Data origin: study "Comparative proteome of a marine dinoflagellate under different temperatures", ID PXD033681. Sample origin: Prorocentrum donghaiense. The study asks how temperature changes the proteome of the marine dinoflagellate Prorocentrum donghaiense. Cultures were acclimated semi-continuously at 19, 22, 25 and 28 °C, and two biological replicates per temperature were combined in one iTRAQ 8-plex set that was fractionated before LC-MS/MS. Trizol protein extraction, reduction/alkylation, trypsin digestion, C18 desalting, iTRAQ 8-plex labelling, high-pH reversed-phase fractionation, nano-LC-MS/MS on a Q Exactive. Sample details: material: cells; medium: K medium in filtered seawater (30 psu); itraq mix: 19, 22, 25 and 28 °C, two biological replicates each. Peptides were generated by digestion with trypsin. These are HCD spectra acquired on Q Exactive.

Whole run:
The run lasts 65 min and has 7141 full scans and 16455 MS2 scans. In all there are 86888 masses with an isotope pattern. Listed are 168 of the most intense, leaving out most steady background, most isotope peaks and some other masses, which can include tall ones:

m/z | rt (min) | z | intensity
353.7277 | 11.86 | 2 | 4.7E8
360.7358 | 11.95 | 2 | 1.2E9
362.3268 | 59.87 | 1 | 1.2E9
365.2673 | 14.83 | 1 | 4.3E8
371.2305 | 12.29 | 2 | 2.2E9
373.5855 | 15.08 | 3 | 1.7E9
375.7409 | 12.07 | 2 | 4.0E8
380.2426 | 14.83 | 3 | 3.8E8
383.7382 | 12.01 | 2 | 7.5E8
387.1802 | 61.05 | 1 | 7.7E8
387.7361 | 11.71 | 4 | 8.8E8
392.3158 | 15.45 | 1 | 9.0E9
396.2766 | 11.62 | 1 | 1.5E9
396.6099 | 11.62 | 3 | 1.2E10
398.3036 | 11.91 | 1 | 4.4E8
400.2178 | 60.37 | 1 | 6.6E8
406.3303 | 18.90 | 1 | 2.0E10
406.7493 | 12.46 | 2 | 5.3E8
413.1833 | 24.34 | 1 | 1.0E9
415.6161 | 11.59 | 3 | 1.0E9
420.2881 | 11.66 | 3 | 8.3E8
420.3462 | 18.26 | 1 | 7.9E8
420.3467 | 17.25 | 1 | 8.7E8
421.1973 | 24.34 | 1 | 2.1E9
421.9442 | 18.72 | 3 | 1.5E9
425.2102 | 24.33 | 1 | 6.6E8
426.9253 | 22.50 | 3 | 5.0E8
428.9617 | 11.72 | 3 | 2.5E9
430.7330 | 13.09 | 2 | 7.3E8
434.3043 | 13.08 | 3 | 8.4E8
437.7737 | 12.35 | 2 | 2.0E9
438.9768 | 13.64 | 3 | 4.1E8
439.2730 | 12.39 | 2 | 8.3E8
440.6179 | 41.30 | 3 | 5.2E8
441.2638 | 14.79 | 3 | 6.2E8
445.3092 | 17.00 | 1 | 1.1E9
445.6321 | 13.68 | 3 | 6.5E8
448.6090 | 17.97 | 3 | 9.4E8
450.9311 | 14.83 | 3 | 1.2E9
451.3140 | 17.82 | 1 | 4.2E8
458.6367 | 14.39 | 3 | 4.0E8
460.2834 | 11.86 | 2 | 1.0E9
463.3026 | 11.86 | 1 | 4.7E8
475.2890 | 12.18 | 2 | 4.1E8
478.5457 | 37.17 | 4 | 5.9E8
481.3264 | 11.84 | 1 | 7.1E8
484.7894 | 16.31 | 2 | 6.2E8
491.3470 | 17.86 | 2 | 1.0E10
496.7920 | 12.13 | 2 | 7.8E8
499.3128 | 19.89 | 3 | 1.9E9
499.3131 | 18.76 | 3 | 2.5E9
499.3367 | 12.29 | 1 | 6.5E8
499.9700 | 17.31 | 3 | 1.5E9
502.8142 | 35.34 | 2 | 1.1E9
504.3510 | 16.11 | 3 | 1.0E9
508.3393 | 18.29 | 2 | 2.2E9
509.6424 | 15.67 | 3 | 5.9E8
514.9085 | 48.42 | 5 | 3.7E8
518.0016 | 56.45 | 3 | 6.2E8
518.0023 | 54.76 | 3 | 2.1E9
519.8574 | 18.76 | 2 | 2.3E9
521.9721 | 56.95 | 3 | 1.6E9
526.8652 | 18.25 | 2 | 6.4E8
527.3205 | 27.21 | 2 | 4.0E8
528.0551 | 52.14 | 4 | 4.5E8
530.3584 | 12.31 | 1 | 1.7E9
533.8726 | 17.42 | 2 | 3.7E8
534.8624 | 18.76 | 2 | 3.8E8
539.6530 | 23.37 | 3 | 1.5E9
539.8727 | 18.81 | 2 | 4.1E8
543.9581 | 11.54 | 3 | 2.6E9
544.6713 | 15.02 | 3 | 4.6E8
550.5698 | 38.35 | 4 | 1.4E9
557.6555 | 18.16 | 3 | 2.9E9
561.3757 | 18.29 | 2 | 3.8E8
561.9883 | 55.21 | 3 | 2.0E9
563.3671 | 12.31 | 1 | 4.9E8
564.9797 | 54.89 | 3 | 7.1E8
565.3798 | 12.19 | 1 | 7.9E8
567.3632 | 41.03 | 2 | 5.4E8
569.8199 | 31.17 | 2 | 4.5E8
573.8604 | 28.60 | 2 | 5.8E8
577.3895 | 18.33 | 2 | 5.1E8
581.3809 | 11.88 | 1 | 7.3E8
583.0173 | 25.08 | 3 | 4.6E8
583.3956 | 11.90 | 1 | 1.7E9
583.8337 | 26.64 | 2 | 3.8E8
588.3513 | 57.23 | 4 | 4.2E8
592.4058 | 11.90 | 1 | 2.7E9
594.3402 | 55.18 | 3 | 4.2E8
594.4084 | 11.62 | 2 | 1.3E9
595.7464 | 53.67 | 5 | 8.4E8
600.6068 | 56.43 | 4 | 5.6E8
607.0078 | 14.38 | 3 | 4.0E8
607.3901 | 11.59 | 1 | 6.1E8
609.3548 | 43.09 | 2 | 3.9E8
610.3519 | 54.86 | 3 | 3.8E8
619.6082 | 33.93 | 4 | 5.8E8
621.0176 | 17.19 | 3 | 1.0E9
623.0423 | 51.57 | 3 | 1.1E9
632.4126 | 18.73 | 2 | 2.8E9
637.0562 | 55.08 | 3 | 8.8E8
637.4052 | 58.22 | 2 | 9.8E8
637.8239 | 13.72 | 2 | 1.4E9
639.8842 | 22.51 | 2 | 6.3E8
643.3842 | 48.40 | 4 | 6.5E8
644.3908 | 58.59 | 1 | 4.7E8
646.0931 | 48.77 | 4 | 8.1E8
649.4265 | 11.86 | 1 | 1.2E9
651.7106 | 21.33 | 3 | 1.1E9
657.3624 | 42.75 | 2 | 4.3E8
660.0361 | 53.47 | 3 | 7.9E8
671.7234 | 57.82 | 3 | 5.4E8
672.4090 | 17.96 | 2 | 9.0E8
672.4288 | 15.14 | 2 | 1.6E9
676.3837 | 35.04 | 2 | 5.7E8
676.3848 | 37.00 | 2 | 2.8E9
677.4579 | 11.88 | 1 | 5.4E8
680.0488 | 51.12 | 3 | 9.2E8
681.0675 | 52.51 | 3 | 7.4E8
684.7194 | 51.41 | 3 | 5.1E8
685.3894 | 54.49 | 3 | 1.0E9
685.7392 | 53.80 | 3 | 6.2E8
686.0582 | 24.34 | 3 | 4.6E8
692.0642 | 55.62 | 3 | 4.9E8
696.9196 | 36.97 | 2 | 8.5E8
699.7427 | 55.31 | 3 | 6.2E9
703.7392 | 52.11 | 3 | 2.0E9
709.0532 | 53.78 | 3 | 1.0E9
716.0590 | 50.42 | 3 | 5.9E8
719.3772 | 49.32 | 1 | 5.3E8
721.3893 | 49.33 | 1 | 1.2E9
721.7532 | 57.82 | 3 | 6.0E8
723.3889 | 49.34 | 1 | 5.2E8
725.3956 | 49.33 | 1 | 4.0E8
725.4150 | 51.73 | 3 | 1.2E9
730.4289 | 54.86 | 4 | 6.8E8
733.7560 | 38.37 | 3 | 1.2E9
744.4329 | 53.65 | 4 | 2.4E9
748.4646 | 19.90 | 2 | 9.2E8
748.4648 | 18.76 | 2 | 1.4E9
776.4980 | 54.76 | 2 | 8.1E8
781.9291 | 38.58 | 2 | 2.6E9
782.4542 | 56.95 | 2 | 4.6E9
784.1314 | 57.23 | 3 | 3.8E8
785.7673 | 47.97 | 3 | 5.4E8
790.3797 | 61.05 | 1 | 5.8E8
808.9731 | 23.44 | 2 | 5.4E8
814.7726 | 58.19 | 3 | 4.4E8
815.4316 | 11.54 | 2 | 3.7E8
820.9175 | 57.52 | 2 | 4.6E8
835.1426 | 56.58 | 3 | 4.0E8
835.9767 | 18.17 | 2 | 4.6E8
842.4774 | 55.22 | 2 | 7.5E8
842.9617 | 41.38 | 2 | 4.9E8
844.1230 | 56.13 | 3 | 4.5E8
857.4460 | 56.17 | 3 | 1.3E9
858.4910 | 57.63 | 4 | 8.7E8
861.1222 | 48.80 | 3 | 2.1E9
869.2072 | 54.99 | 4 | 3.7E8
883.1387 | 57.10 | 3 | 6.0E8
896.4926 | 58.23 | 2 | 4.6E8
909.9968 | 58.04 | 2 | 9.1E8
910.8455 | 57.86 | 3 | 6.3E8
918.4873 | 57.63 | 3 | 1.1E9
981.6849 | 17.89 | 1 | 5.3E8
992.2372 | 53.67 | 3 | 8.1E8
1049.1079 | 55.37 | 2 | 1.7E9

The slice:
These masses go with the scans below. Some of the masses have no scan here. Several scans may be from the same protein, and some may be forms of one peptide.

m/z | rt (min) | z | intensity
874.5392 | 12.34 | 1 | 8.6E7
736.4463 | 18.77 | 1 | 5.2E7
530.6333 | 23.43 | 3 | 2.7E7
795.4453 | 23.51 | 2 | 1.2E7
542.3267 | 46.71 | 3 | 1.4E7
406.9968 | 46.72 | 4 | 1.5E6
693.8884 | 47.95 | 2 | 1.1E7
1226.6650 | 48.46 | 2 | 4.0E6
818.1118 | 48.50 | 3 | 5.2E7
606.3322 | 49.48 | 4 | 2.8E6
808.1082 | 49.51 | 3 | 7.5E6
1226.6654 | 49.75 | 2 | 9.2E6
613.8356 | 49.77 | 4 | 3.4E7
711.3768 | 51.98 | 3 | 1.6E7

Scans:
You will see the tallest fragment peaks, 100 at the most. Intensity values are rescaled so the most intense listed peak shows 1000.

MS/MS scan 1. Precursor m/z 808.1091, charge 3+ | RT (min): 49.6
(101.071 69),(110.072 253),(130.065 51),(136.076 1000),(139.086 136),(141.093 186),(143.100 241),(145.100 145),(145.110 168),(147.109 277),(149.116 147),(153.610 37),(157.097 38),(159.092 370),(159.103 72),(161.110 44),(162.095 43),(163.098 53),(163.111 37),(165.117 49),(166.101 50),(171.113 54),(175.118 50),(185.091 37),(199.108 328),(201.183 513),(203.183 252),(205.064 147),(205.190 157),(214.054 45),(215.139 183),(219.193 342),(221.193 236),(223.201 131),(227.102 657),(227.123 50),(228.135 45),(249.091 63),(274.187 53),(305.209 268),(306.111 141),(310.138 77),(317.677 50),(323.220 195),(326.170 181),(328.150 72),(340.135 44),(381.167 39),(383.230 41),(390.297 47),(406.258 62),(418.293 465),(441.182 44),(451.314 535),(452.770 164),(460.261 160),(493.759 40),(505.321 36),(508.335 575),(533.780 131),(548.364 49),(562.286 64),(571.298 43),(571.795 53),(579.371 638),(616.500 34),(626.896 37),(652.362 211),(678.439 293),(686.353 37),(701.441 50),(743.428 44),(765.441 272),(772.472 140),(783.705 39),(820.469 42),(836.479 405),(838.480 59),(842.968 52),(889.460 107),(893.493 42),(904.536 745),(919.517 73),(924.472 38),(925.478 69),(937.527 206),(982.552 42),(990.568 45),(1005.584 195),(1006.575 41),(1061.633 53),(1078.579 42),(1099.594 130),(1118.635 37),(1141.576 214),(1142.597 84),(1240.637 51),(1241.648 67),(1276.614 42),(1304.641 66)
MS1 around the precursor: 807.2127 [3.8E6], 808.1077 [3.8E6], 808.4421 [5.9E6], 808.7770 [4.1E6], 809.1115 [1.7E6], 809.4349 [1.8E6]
Interpreted peaks:
m/z 451.314: y1 +K(itraq8)
m/z 508.335: y2 +G
m/z 579.371: y3 +A
m/z 678.439: y4 +V
m/z 904.536: y6 +PE
m/z 452.770: y6^2+
m/z 1005.584: y7 +T
m/z 418.293: b1 +(itraq8)-I
m/z 505.321: b2 +S
m/z 652.362: b3 +M(ox)
m/z 765.441: b4 +L
m/z 836.479: b5 +A
m/z 937.527: b6 +T
m/z 1141.576: b8 +M(ox)G
m/z 1304.641: b9 +Y
m/z 701.441: b4-CH4SO
m/z 919.517: b6-H2O
m/z 1240.637: b9-CH4SO
m/z 390.297: a1
m/z 171.113: int. VA
m/z 199.108: int. TP
m/z 205.064: int. M(ox)G
m/z 215.139: int. IT
m/z 227.102: int. PE
m/z 306.111: int. TM(ox)G
m/z 326.170: int. PEV
m/z 136.076: immonium Y
m/z 305.209: intact tag
m/z 1241.648: b9-CH4SO isotope
Best hit: (itraq8)-ISM(ox)LATM(ox)GYITPEVAGK(itraq8) 99%
Protein: a variant or close relative of Uncharacterized protein (PCOR1329_LOCUS16203, A0ABN9R5W7, Prorocentrum cordatum)

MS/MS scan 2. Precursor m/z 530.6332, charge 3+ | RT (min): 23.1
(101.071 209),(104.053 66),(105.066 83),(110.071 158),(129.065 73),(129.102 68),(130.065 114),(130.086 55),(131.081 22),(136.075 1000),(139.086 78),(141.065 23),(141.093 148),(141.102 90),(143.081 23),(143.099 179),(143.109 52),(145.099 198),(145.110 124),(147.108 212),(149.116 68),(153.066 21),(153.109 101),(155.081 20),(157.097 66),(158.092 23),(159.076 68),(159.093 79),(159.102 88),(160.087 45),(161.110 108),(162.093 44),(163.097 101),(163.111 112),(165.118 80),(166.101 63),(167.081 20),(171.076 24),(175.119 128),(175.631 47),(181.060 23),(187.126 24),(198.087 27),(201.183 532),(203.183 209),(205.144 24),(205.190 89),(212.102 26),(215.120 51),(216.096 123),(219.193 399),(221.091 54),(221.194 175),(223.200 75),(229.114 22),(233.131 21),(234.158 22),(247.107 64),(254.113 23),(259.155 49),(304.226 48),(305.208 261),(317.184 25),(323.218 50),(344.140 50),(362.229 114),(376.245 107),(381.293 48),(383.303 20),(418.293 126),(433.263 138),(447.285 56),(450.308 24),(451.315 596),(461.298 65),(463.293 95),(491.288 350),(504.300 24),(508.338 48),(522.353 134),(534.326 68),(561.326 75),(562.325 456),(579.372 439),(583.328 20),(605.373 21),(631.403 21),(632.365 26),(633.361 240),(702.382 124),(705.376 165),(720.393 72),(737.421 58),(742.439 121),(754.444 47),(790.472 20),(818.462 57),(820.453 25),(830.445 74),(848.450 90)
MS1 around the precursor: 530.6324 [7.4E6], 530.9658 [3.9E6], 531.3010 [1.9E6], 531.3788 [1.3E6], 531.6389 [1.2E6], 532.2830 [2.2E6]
Interpreted peaks:
m/z 451.315: y1 +K(itraq8)
m/z 522.353: y2 +A
m/z 579.372: y3 +G
m/z 742.439: y4 +Y
m/z 491.288: b1 +(itraq8)-W
m/z 562.325: b2 +A
m/z 633.361: b3 +A
m/z 720.393: b4 +S
m/z 848.450: b5 +Q
m/z 702.382: b4-H2O
m/z 830.445: b5-H2O
m/z 463.293: a1
m/z 534.326: a2
m/z 605.373: a3
m/z 820.453: a5
m/z 101.071: immonium Q
m/z 136.075: immonium Y
m/z 305.208: intact tag
Best hit: (itraq8)-WAASQYGAK(itraq8) 99%
Protein: Glutathione-disulfide reductase (PCOR1329_LOCUS68537, A0ABN9WLP2, Prorocentrum cordatum)

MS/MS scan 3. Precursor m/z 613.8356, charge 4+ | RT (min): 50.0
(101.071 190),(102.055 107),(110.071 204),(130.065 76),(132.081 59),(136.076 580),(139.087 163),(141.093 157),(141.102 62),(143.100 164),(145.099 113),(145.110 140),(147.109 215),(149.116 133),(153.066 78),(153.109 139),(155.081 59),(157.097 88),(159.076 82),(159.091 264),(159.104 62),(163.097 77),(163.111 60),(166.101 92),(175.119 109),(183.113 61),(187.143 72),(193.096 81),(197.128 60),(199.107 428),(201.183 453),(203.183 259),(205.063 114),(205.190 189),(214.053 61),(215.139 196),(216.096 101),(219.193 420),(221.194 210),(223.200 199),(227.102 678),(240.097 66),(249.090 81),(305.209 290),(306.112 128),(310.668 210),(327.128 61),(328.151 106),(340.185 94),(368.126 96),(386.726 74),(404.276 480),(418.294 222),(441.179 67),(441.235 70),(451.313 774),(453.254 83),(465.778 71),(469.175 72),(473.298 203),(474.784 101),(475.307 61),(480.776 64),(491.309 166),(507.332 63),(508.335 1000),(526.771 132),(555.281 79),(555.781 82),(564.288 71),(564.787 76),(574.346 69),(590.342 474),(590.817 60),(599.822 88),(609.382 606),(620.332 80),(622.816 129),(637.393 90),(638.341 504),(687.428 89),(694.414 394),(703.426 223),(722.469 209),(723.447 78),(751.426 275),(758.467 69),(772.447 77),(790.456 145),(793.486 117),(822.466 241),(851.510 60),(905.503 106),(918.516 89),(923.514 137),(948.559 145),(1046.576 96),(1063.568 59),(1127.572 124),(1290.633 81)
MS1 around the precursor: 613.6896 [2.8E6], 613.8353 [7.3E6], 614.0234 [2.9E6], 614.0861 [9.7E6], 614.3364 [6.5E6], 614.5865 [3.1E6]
Interpreted peaks:
m/z 451.313: y1 +K(itraq8)
m/z 508.335: y2 +G
m/z 609.382: y3 +T
m/z 722.469: y4 +I
m/z 851.510: y5 +E
m/z 948.559: y6 +P
m/z 474.784: y6^2+
m/z 404.276: b1 +(itraq8)-V
m/z 491.309: b2 +S
m/z 638.341: b3 +M(ox)
m/z 751.426: b4 +L
m/z 822.466: b5 +A
m/z 923.514: b6 +T
m/z 1127.572: b8 +M(ox)G
m/z 1290.633: b9 +Y
m/z 465.778: y6-H2O^2+
m/z 473.298: b2-H2O
m/z 574.346: b3-CH4SO
m/z 620.332: b3-H2O
m/z 687.428: b4-CH4SO
m/z 758.467: b5-CH4SO
m/z 905.503: b6-H2O
m/z 1063.568: b8-CH4SO
m/z 306.112: int. TM(ox)G
m/z 340.185: int. PEI
m/z 368.126: int. M(ox)GY
m/z 469.175: int. TM(ox)GY
m/z 102.055: immonium E
m/z 136.076: immonium Y
m/z 305.209: intact tag
Best hit: (itraq8)-VSM(ox)LATM(ox)GYITPEITGK(itraq8) 65% or (itraq8)-VSM(ox)LATM(ox)GYITPELTGK(itraq8) 30%
These differ only by I and L, which have the same mass.
Protein: Uncharacterized protein (PCOR1329_LOCUS16203, A0ABN9R5W7, Prorocentrum cordatum)

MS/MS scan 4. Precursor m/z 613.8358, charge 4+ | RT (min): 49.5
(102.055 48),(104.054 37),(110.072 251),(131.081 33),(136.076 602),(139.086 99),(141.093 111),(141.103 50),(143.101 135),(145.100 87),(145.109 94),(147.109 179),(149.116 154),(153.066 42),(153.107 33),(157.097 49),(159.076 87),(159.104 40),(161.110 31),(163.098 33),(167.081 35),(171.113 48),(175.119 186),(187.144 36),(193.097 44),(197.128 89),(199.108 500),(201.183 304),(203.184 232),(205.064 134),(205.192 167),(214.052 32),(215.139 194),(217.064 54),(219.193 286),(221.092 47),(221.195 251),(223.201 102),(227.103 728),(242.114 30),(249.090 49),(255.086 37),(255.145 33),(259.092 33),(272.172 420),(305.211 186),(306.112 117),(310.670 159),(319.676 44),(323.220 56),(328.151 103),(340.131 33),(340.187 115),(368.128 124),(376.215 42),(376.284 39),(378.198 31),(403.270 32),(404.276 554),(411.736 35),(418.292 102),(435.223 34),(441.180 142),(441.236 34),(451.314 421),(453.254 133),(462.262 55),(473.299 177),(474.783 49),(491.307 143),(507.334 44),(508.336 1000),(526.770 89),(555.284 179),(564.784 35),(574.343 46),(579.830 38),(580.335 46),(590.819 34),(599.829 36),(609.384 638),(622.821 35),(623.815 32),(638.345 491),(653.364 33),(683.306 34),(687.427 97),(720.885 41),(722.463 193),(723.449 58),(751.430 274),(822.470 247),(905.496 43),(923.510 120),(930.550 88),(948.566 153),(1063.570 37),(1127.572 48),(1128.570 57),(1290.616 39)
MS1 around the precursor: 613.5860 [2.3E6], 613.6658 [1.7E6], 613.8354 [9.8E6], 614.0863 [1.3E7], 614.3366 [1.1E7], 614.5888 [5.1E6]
Interpreted peaks:
m/z 451.314: y1 +K(itraq8)
m/z 508.336: y2 +G
m/z 609.384: y3 +T
m/z 722.463: y4 +I
m/z 948.566: y6 +PE
m/z 474.783: y6^2+
m/z 404.276: b1 +(itraq8)-V
m/z 491.307: b2 +S
m/z 638.345: b3 +M(ox)
m/z 751.430: b4 +L
m/z 822.470: b5 +A
m/z 923.510: b6 +T
m/z 1127.572: b8 +M(ox)G
m/z 1290.616: b9 +Y
m/z 930.550: y6-H2O
m/z 473.299: b2-H2O
m/z 574.343: b3-CH4SO
m/z 687.427: b4-CH4SO
m/z 905.496: b6-H2O
m/z 1063.570: b8-CH4SO
m/z 376.284: a1
m/z 340.187: int. PEI
m/z 378.198: int. YIT
m/z 435.223: int. GYIT
m/z 102.055: immonium E
m/z 104.054: immonium M
m/z 136.076: immonium Y
m/z 305.211: intact tag
m/z 1128.570: b8 isotope
Best hit: (itraq8)-VSM(ox)LATM(ox)GYITPEITGK(itraq8) 65% or (itraq8)-VSM(ox)LATM(ox)GYITPELTGK(itraq8) 30%
These differ only by I and L, which have the same mass.
Protein: Uncharacterized protein (PCOR1329_LOCUS16203, A0ABN9R5W7, Prorocentrum cordatum)

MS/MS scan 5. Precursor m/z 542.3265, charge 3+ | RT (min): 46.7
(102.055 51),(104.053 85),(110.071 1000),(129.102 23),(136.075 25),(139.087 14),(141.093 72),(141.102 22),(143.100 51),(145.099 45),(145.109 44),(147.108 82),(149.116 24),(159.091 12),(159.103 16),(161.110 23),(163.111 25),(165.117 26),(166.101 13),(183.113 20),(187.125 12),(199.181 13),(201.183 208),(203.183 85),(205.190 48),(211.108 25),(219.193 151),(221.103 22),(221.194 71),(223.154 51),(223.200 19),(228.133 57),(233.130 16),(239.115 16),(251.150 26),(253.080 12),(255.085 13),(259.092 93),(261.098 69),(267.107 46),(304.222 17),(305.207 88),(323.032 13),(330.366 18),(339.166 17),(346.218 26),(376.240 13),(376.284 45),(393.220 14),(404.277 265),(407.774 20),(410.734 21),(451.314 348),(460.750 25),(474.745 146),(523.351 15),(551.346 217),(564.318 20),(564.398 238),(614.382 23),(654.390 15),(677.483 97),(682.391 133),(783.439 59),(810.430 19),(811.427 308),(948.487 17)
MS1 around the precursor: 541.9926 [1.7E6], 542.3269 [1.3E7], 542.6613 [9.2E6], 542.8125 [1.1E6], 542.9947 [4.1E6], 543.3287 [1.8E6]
Interpreted peaks:
m/z 451.314: y1 +K(itraq8)
m/z 564.398: y2 +I
m/z 677.483: y3 +L
m/z 407.774: y4^2+ +H
m/z 404.277: b1 +(itraq8)-V
m/z 551.346: b2 +F
m/z 682.391: b3 +M
m/z 811.427: b4 +E
m/z 948.487: b5 +H
m/z 474.745: b5^2+
m/z 376.284: a1
m/z 523.351: a2
m/z 654.390: a3
m/z 223.154: int. HL-CO
m/z 251.150: int. HL
m/z 267.107: int. EH
m/z 102.055: immonium E
m/z 104.053: immonium M
m/z 110.071: immonium H
Best hit: (itraq8)-VFMEHLIK(itraq8) 95%
Protein: Protein transport protein SEC23 (PCOR1329_LOCUS5301, A0ABN9PRG0, Prorocentrum cordatum)

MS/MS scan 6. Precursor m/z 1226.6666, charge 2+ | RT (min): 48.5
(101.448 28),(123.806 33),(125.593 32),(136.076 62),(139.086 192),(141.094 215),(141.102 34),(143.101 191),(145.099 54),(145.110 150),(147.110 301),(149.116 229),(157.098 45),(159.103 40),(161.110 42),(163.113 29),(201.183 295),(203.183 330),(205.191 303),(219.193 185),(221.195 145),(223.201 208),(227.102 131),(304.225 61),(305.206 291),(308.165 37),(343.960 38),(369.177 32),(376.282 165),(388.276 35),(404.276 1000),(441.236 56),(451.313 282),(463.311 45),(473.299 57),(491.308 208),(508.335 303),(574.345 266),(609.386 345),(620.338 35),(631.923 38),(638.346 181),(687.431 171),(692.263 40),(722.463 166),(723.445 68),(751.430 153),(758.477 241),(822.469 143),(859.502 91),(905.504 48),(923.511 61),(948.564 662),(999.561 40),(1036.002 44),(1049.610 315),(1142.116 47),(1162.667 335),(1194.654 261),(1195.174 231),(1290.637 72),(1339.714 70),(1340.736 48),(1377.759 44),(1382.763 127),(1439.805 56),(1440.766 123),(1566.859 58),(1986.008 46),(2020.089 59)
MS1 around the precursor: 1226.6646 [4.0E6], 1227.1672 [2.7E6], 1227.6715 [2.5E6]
Interpreted peaks:
m/z 451.313: y1 +K(itraq8)
m/z 508.335: y2 +G
m/z 609.386: y3 +T
m/z 722.463: y4 +I
m/z 948.564: y6 +PE
m/z 1049.610: y7 +T
m/z 1382.763: y10 +GYI
m/z 404.276: b1 +(itraq8)-V
m/z 491.308: b2 +S
m/z 638.346: b3 +M(ox)
m/z 751.430: b4 +L
m/z 822.469: b5 +A
m/z 923.511: b6 +T
m/z 1290.637: b9 +M(ox)GY
m/z 1566.859: y12-CH4SO
m/z 473.299: b2-H2O
m/z 574.345: b3-CH4SO
m/z 620.338: b3-H2O
m/z 687.431: b4-CH4SO
m/z 905.504: b6-H2O
m/z 1339.714: b10-CH4SO
m/z 1440.766: b11-CH4SO
m/z 376.282: a1
m/z 463.311: a2
m/z 1194.654: parent-CH4SO^2+
m/z 227.102: int. PE
m/z 136.076: immonium Y
Best hit: (itraq8)-VSM(ox)LATM(ox)GYITPEITGK(itraq8) 65% or (itraq8)-VSM(ox)LATM(ox)GYITPELTGK(itraq8) 30%
These differ only by I and L, which have the same mass.
Protein: Uncharacterized protein (PCOR1329_LOCUS16203, A0ABN9R5W7, Prorocentrum cordatum)

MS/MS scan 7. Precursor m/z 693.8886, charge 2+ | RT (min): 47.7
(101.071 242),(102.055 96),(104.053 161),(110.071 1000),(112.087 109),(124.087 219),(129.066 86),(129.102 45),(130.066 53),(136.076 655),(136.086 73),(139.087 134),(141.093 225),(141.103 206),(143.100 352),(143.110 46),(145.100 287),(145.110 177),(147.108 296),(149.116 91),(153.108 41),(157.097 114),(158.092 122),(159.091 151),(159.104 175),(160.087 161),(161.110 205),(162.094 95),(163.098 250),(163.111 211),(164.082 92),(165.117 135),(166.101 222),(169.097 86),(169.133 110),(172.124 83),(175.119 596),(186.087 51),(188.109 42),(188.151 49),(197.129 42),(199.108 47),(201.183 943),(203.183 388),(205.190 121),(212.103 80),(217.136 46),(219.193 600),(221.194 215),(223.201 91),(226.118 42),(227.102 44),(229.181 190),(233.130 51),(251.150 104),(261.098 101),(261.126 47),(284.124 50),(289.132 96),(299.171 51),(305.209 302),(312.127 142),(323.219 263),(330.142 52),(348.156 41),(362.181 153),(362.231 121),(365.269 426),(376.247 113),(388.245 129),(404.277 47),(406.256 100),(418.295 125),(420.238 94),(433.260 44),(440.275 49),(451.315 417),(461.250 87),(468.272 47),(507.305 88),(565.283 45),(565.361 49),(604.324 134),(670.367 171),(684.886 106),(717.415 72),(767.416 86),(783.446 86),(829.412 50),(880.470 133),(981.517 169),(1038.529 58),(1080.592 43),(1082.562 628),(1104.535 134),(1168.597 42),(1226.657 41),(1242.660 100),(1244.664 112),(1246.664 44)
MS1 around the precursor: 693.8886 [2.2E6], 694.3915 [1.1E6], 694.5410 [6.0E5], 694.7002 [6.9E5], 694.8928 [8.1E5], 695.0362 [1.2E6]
Interpreted peaks:
m/z 175.119: y1 +R
m/z 604.324: y5
m/z 717.415: y6 +I
m/z 880.470: y7 +Y
m/z 981.517: y8 +T
m/z 406.256: b1 +(itraq8)-T
m/z 507.305: b2 +T
m/z 670.367: b3 +Y
m/z 783.446: b4 +I
m/z 158.092: y1-NH3
m/z 289.132: y2-NH3
m/z 684.886: parent-H2O^2+
m/z 101.071: immonium Q
m/z 104.053: immonium M
m/z 112.087: immonium R-NH3
m/z 136.076: immonium Y
Best hit: (itraq8)-TTYIGQLMR 65%
Protein: SAM-dependent MTase RsmB/NOP-type domain-containing protein (PCOR1329_LOCUS6616, A0ABN9Q3M5, Prorocentrum cordatum), if the peptide is right

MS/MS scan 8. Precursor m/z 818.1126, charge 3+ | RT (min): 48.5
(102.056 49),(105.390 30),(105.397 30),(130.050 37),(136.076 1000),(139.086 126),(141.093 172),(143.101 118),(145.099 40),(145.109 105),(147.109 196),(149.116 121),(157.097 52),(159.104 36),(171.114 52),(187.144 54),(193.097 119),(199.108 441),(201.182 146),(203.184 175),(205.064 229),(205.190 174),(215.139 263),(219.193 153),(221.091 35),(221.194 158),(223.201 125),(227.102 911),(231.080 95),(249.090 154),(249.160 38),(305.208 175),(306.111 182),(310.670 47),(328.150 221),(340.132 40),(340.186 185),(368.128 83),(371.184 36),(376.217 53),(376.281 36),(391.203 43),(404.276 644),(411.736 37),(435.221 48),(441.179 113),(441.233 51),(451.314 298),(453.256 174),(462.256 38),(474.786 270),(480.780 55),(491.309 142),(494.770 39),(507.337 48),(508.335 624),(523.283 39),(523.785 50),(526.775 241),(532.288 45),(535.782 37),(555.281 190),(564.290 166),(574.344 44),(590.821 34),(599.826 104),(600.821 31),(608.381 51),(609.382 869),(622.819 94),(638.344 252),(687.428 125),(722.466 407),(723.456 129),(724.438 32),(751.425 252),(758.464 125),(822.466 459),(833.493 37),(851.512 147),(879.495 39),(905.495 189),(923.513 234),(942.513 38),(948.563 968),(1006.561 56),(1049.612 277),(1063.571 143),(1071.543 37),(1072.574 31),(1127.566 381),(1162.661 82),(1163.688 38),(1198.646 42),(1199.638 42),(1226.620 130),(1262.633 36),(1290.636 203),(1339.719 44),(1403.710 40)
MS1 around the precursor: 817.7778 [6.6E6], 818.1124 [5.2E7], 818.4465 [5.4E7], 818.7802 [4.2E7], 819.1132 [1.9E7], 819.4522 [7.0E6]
Interpreted peaks:
m/z 451.314: y1 +K(itraq8)
m/z 508.335: y2 +G
m/z 609.382: y3 +T
m/z 722.466: y4 +I
m/z 851.512: y5 +E
m/z 948.563: y6 +P
m/z 474.786: y6^2+
m/z 1049.612: y7 +T
m/z 404.276: b1 +(itraq8)-V
m/z 491.309: b2 +S
m/z 638.344: b3 +M(ox)
m/z 751.425: b4 +L
m/z 822.466: b5 +A
m/z 923.513: b6 +T
m/z 1127.566: b8 +M(ox)G
m/z 1290.636: b9 +Y
m/z 1403.710: b10 +I
m/z 833.493: y5-H2O
m/z 574.344: b3-CH4SO
m/z 687.428: b4-CH4SO
m/z 758.464: b5-CH4SO
m/z 905.495: b6-H2O
m/z 1063.571: b8-CH4SO
m/z 1339.719: b10-CH4SO
m/z 376.281: a1
m/z 1262.633: a9
m/z 187.144: int. IT-CO
m/z 193.097: int. GY-CO
m/z 199.108: int. TP
m/z 205.064: int. M(ox)G
m/z 215.139: int. IT
m/z 221.091: int. GY
m/z 227.102: int. PE
m/z 231.080: int. TM(ox)-H2O
m/z 249.090: int. TM(ox)
m/z 306.111: int. TM(ox)G
m/z 328.150: int. TPE
m/z 340.186: int. PEI
m/z 368.128: int. M(ox)GY
m/z 435.221: int. GYIT
m/z 441.233: int. ITPE
m/z 102.056: immonium E
m/z 136.076: immonium Y
m/z 305.208: intact tag
Best hit: (itraq8)-VSM(ox)LATM(ox)GYITPEITGK(itraq8) 65% or (itraq8)-VSM(ox)LATM(ox)GYITPELTGK(itraq8) 30%
These differ only by I and L, which have the same mass.
Protein: Uncharacterized protein (PCOR1329_LOCUS16203, A0ABN9R5W7, Prorocentrum cordatum)

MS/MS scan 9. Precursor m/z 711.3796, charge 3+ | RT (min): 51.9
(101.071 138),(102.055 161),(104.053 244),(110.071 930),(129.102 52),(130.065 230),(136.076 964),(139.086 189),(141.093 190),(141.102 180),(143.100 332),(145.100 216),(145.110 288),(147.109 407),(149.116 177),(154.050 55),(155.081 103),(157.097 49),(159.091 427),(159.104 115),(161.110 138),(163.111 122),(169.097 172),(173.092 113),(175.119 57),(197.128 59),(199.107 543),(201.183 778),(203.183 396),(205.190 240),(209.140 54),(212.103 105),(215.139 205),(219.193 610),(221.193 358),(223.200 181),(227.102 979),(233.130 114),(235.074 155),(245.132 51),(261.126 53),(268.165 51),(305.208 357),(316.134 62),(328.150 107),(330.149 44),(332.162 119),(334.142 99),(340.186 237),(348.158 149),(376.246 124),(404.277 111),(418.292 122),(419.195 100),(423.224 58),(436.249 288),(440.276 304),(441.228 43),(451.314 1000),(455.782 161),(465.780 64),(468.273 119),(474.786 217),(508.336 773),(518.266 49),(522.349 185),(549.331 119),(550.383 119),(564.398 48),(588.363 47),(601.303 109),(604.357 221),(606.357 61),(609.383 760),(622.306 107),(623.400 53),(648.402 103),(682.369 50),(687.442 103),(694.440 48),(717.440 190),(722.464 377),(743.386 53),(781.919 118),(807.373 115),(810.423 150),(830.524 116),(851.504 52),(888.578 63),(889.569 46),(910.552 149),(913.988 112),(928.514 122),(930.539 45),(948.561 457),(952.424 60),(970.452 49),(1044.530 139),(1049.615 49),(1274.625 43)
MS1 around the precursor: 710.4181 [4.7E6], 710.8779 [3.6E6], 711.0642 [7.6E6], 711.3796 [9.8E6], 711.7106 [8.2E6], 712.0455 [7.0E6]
Interpreted peaks:
m/z 451.314: y1 +K(itraq8)
m/z 508.336: y2 +G
m/z 609.383: y3 +T
m/z 722.464: y4 +I
m/z 851.504: y5 +E
m/z 948.561: y6 +P
m/z 474.786: y6^2+
m/z 1049.615: y7 +T
m/z 334.142: b3 +VSM(ox)
m/z 518.266: b5 +LA
m/z 807.373: b8 +TMG
m/z 970.452: b9 +Y
m/z 930.539: y6-H2O
m/z 465.780: y6-H2O^2+
m/z 169.097: b2-H2O
m/z 316.134: b3-H2O
m/z 601.303: b6-H2O
m/z 952.424: b9-H2O
m/z 328.150: int. TPE
m/z 330.149: int. SM(ox)L-H2O
m/z 332.162: int. M(ox)LA
m/z 340.186: int. PEI
m/z 348.158: int. SM(ox)L
m/z 419.195: int. SM(ox)LA
m/z 102.055: immonium E
m/z 104.053: immonium M
m/z 136.076: immonium Y
Best hit: VSM(ox)LATMGYITPEITGK(itraq8) 80% or VSM(ox)LATMGYITPELTGK(itraq8) 20%
These differ only by I and L, which have the same mass.
Protein: Uncharacterized protein (PCOR1329_LOCUS16203, A0ABN9R5W7, Prorocentrum cordatum)

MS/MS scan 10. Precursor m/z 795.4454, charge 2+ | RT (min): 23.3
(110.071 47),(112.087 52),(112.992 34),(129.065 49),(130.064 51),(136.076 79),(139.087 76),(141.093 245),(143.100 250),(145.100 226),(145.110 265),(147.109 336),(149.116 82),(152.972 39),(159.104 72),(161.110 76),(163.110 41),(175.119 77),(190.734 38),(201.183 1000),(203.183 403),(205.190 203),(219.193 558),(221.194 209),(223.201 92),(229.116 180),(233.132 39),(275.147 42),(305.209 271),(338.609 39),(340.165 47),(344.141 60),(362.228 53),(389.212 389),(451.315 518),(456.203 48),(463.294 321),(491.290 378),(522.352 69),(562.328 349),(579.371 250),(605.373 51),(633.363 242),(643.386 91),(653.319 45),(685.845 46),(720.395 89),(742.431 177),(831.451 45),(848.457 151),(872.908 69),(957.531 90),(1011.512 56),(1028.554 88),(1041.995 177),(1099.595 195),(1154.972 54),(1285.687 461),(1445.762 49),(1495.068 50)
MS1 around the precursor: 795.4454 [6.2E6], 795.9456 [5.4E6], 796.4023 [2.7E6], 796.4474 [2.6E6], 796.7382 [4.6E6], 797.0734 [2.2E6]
The same neutral mass as scan 2, in a different charge state and at about the same time. Recurring here: that scan's b2, b3, b4, b5, y1, y2, y3 and y4.
Interpreted peaks:
m/z 451.315: y1 +K(itraq8)
m/z 522.352: y2 +A
m/z 579.371: y3 +G
m/z 742.431: y4 +Y
m/z 957.531: y6 +SQ
m/z 1028.554: y7 +A
m/z 1099.595: y8 +A
m/z 491.290: b1 +(itraq8)-W
m/z 562.328: b2 +A
m/z 633.363: b3 +A
m/z 720.395: b4 +S
m/z 848.457: b5 +Q
m/z 1011.512: b6 +Y
m/z 463.294: a1
m/z 605.373: a3
m/z 136.076: immonium Y
m/z 305.209: intact tag
Best hit: (itraq8)-WAASQYGAK(itraq8) 99%
Protein: Glutathione-disulfide reductase (PCOR1329_LOCUS68537, A0ABN9WLP2, Prorocentrum cordatum)

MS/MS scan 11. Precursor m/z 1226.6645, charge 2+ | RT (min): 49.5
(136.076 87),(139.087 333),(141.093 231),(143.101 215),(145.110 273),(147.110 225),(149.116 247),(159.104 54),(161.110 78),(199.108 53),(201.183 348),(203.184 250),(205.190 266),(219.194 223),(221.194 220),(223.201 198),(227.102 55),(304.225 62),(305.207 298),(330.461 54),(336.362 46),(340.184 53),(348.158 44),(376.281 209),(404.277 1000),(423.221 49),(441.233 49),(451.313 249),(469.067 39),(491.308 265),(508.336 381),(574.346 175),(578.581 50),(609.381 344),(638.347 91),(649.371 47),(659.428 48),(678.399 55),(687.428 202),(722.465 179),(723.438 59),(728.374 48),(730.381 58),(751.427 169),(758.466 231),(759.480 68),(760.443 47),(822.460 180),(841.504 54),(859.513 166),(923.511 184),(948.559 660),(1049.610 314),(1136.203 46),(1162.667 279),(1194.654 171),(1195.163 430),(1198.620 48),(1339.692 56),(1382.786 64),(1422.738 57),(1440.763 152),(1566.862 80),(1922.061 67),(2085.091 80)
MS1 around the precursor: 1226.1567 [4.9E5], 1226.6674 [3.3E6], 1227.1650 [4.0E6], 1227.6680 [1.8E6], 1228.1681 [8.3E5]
Interpreted peaks:
m/z 451.313: y1 +K(itraq8)
m/z 508.336: y2 +G
m/z 609.381: y3 +T
m/z 722.465: y4 +I
m/z 948.559: y6 +PE
m/z 1049.610: y7 +T
m/z 1382.786: y10 +GYI
m/z 404.277: b1 +(itraq8)-V
m/z 491.308: b2 +S
m/z 638.347: b3 +M(ox)
m/z 751.427: b4 +L
m/z 822.460: b5 +A
m/z 923.511: b6 +T
m/z 1566.862: y12-CH4SO
m/z 574.346: b3-CH4SO
m/z 687.428: b4-CH4SO
m/z 758.466: b5-CH4SO
m/z 859.513: b6-CH4SO
m/z 1440.763: b11-CH4SO
m/z 376.281: a1
m/z 1194.654: parent-CH4SO^2+
m/z 340.184: int. PEI
m/z 348.158: int. SM(ox)L
m/z 441.233: int. ITPE
m/z 136.076: immonium Y
m/z 1195.163: parent-CH4SO^2+ isotope
Best hit: (itraq8)-VSM(ox)LATM(ox)GYITPEITGK(itraq8) 65% or (itraq8)-VSM(ox)LATM(ox)GYITPELTGK(itraq8) 30%
These differ only by I and L, which have the same mass.
Protein: Uncharacterized protein (PCOR1329_LOCUS16203, A0ABN9R5W7, Prorocentrum cordatum)

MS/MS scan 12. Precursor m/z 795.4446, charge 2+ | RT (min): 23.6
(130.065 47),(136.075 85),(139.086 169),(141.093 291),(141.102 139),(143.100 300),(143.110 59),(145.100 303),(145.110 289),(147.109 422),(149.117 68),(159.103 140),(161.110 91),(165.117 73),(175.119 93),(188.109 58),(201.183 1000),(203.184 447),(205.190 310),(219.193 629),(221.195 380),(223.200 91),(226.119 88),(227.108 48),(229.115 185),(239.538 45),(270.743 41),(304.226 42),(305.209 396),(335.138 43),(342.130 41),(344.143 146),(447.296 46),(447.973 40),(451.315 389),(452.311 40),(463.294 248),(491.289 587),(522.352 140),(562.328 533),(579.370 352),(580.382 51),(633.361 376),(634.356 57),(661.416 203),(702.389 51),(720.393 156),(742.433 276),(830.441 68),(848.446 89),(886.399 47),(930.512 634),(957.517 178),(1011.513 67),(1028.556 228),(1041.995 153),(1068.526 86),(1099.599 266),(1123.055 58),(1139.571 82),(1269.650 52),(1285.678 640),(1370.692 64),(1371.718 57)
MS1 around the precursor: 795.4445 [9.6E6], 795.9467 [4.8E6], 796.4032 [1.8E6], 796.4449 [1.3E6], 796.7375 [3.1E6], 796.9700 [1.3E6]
Same precursor as scan 10 and at about the same time. The peaks in common include scan 10's b6, y1, y2, y3, y4, y6, y7 and y8.
Interpreted peaks:
m/z 451.315: y1 +K(itraq8)
m/z 522.352: y2 +A
m/z 579.370: y3 +G
m/z 742.433: y4 +Y
m/z 957.517: y6 +SQ
m/z 1028.556: y7 +A
m/z 1099.599: y8 +A
m/z 491.289: b1 +(itraq8)-W
m/z 562.328: b2 +A
m/z 633.361: b3 +A
m/z 720.393: b4 +S
m/z 848.446: b5 +Q
m/z 1011.513: b6 +Y
m/z 1068.526: b7 +G
m/z 1139.571: b8 +A
m/z 702.389: b4-H2O
m/z 830.441: b5-H2O
m/z 463.294: a1
m/z 136.075: immonium Y
m/z 305.209: intact tag
Best hit: (itraq8)-WAASQYGAK(itraq8) 99%
Protein: Glutathione-disulfide reductase (PCOR1329_LOCUS68537, A0ABN9WLP2, Prorocentrum cordatum)

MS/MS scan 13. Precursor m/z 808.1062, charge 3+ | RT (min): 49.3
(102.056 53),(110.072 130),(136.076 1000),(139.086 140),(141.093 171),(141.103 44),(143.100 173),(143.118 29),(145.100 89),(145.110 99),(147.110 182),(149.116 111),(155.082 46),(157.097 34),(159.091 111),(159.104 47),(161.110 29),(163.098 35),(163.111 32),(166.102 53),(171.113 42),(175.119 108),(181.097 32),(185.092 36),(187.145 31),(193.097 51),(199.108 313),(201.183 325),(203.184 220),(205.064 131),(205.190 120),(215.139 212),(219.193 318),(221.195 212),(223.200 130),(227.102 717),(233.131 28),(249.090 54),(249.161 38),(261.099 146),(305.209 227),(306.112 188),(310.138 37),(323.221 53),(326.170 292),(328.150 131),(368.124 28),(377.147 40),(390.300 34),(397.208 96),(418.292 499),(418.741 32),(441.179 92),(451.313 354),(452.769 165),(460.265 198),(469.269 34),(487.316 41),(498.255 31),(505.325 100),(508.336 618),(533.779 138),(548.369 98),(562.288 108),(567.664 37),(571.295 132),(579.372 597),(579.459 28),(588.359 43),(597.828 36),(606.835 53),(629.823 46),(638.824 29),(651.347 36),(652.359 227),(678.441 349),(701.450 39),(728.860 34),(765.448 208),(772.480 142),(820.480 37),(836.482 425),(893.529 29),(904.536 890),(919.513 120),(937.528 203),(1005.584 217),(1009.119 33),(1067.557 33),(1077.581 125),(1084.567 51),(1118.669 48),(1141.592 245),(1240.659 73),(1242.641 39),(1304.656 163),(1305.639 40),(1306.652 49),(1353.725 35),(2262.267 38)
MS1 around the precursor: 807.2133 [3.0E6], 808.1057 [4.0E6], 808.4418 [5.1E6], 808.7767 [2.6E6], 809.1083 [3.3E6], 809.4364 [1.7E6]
The same precursor as scan 1 and at about the same time. Shared peaks include scan 1's b9, y1, y2, y3, y4, y6, y6^2+ and y7.
Interpreted peaks:
m/z 451.313: y1 +K(itraq8)
m/z 508.336: y2 +G
m/z 579.372: y3 +A
m/z 678.441: y4 +V
m/z 904.536: y6 +PE
m/z 452.769: y6^2+
m/z 1005.584: y7 +T
m/z 1118.669: y8 +I
m/z 418.292: b1 +(itraq8)-I
m/z 505.325: b2 +S
m/z 652.359: b3 +M(ox)
m/z 765.448: b4 +L
m/z 836.482: b5 +A
m/z 937.528: b6 +T
m/z 1084.567: b7 +M(ox)
m/z 1141.592: b8 +G
m/z 1304.656: b9 +Y
m/z 487.316: b2-H2O
m/z 588.359: b3-CH4SO
m/z 701.450: b4-CH4SO
m/z 772.480: b5-CH4SO
m/z 919.513: b6-H2O
m/z 1077.581: b8-CH4SO
m/z 1353.725: b10-CH4SO
m/z 390.300: a1
m/z 143.118: int. VA-CO
m/z 171.113: int. VA
m/z 181.097: int. TP-H2O
m/z 187.145: int. IT-CO
m/z 199.108: int. TP
m/z 205.064: int. M(ox)G
m/z 215.139: int. IT
m/z 227.102: int. PE
m/z 249.090: int. TM(ox)
m/z 306.112: int. TM(ox)G
m/z 310.138: int. TPE-H2O
m/z 326.170: int. PEV
m/z 328.150: int. TPE
m/z 368.124: int. M(ox)GY
m/z 377.147: int. ATM(ox)G
m/z 397.208: int. PEVA
m/z 102.056: immonium E
m/z 136.076: immonium Y
m/z 305.209: intact tag
Best hit: (itraq8)-ISM(ox)LATM(ox)GYITPEVAGK(itraq8) 99%
Protein: a variant or close relative of Uncharacterized protein (PCOR1329_LOCUS16203, A0ABN9R5W7, Prorocentrum cordatum)

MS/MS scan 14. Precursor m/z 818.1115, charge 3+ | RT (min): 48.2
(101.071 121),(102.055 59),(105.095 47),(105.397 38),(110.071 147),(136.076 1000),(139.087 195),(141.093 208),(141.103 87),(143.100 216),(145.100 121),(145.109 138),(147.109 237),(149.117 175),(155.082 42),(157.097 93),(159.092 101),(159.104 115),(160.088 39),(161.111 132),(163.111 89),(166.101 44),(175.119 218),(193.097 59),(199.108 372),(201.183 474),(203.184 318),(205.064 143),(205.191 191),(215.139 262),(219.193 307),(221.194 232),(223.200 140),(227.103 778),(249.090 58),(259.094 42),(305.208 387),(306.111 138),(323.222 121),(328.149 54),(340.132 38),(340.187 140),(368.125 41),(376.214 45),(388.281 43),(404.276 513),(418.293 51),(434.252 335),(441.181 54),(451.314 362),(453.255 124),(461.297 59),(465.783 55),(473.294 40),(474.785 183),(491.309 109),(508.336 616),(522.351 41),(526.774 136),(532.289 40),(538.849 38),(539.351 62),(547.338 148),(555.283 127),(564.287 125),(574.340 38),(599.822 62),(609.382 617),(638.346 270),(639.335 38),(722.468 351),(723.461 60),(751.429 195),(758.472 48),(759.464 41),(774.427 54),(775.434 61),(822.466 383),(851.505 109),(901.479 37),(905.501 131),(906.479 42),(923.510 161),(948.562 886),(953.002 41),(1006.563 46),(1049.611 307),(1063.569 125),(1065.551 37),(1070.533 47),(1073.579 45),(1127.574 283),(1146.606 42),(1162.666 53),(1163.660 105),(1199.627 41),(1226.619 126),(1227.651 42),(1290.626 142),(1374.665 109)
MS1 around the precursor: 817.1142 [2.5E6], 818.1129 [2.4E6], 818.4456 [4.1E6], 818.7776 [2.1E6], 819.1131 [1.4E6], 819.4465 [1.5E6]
Interpreted peaks:
m/z 451.314: y1 +K(itraq8)
m/z 508.336: y2 +G
m/z 609.382: y3 +T
m/z 722.468: y4 +I
m/z 851.505: y5 +E
m/z 948.562: y6 +P
m/z 474.785: y6^2+
m/z 1049.611: y7 +T
m/z 404.276: b1 +(itraq8)-V
m/z 491.309: b2 +S
m/z 638.346: b3 +M(ox)
m/z 751.429: b4 +L
m/z 822.466: b5 +A
m/z 923.510: b6 +T
m/z 1070.533: b7 +M(ox)
m/z 1127.574: b8 +G
m/z 1290.626: b9 +Y
m/z 465.783: y6-H2O^2+
m/z 473.294: b2-H2O
m/z 905.501: b6-H2O
m/z 1063.569: b8-CH4SO
m/z 199.108: int. TP
m/z 205.064: int. M(ox)G
m/z 215.139: int. IT
m/z 227.103: int. PE
m/z 249.090: int. TM(ox)
m/z 306.111: int. TM(ox)G
m/z 328.149: int. TPE
m/z 340.187: int. PEI
m/z 368.125: int. M(ox)GY
m/z 102.055: immonium E
m/z 136.076: immonium Y
m/z 305.208: intact tag
Best hit: (itraq8)-VSM(ox)LATM(ox)GYITPEITGK(itraq8) 65% or (itraq8)-VSM(ox)LATM(ox)GYITPELTGK(itraq8) 30%
These differ only by I and L, which have the same mass.
Protein: Uncharacterized protein (PCOR1329_LOCUS16203, A0ABN9R5W7, Prorocentrum cordatum)

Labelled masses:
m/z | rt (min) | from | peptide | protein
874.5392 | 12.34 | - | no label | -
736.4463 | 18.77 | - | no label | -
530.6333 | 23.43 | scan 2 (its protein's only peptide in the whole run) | (itraq8)-WAASQYGAK(itraq8) | Glutathione-disulfide reductase (A0ABN9WLP2) (rests on one peptide)
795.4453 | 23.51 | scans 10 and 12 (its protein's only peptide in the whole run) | (itraq8)-WAASQYGAK(itraq8) | Glutathione-disulfide reductase (A0ABN9WLP2) (rests on one peptide)
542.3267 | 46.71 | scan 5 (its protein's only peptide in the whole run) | (itraq8)-VFMEHLIK(itraq8) | Protein transport protein SEC23 (A0ABN9PRG0) (rests on one peptide)
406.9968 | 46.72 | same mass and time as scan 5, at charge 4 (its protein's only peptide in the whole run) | (itraq8)-VFMEHLIK(itraq8) | Protein transport protein SEC23 (A0ABN9PRG0) (rests on one peptide)
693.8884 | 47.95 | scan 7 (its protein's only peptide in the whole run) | (itraq8)-TTYIGQLMR (uncertain) | SAM-dependent MTase RsmB/NOP-type domain-containing protein (A0ABN9Q3M5), if the peptide is right (rests on one peptide)
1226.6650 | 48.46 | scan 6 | (itraq8)-VSM(ox)LATM(ox)GYITPEITGK(itraq8) (I or L uncertain) | Uncharacterized protein (A0ABN9R5W7)
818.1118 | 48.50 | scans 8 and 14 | (itraq8)-VSM(ox)LATM(ox)GYITPEITGK(itraq8) (I or L uncertain) | Uncharacterized protein (A0ABN9R5W7)
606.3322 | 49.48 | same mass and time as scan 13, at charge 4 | (itraq8)-ISM(ox)LATM(ox)GYITPEVAGK(itraq8) | a variant or close relative of Uncharacterized protein (A0ABN9R5W7)
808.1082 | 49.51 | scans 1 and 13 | (itraq8)-ISM(ox)LATM(ox)GYITPEVAGK(itraq8) | a variant or close relative of Uncharacterized protein (A0ABN9R5W7)
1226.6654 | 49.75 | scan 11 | (itraq8)-VSM(ox)LATM(ox)GYITPEITGK(itraq8) (I or L uncertain) | Uncharacterized protein (A0ABN9R5W7)
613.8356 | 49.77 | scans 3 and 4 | (itraq8)-VSM(ox)LATM(ox)GYITPEITGK(itraq8) (I or L uncertain) | Uncharacterized protein (A0ABN9R5W7)
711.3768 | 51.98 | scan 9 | VSM(ox)LATMGYITPEITGK(itraq8) (I or L uncertain) | Uncharacterized protein (A0ABN9R5W7)

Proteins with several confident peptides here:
- Scans 1, 3, 4, 6, 8, 9, 11, 13 and 14: 2 peptides of Uncharacterized protein (PCOR1329_LOCUS16203, A0ABN9R5W7, Prorocentrum cordatum) or of its close relatives.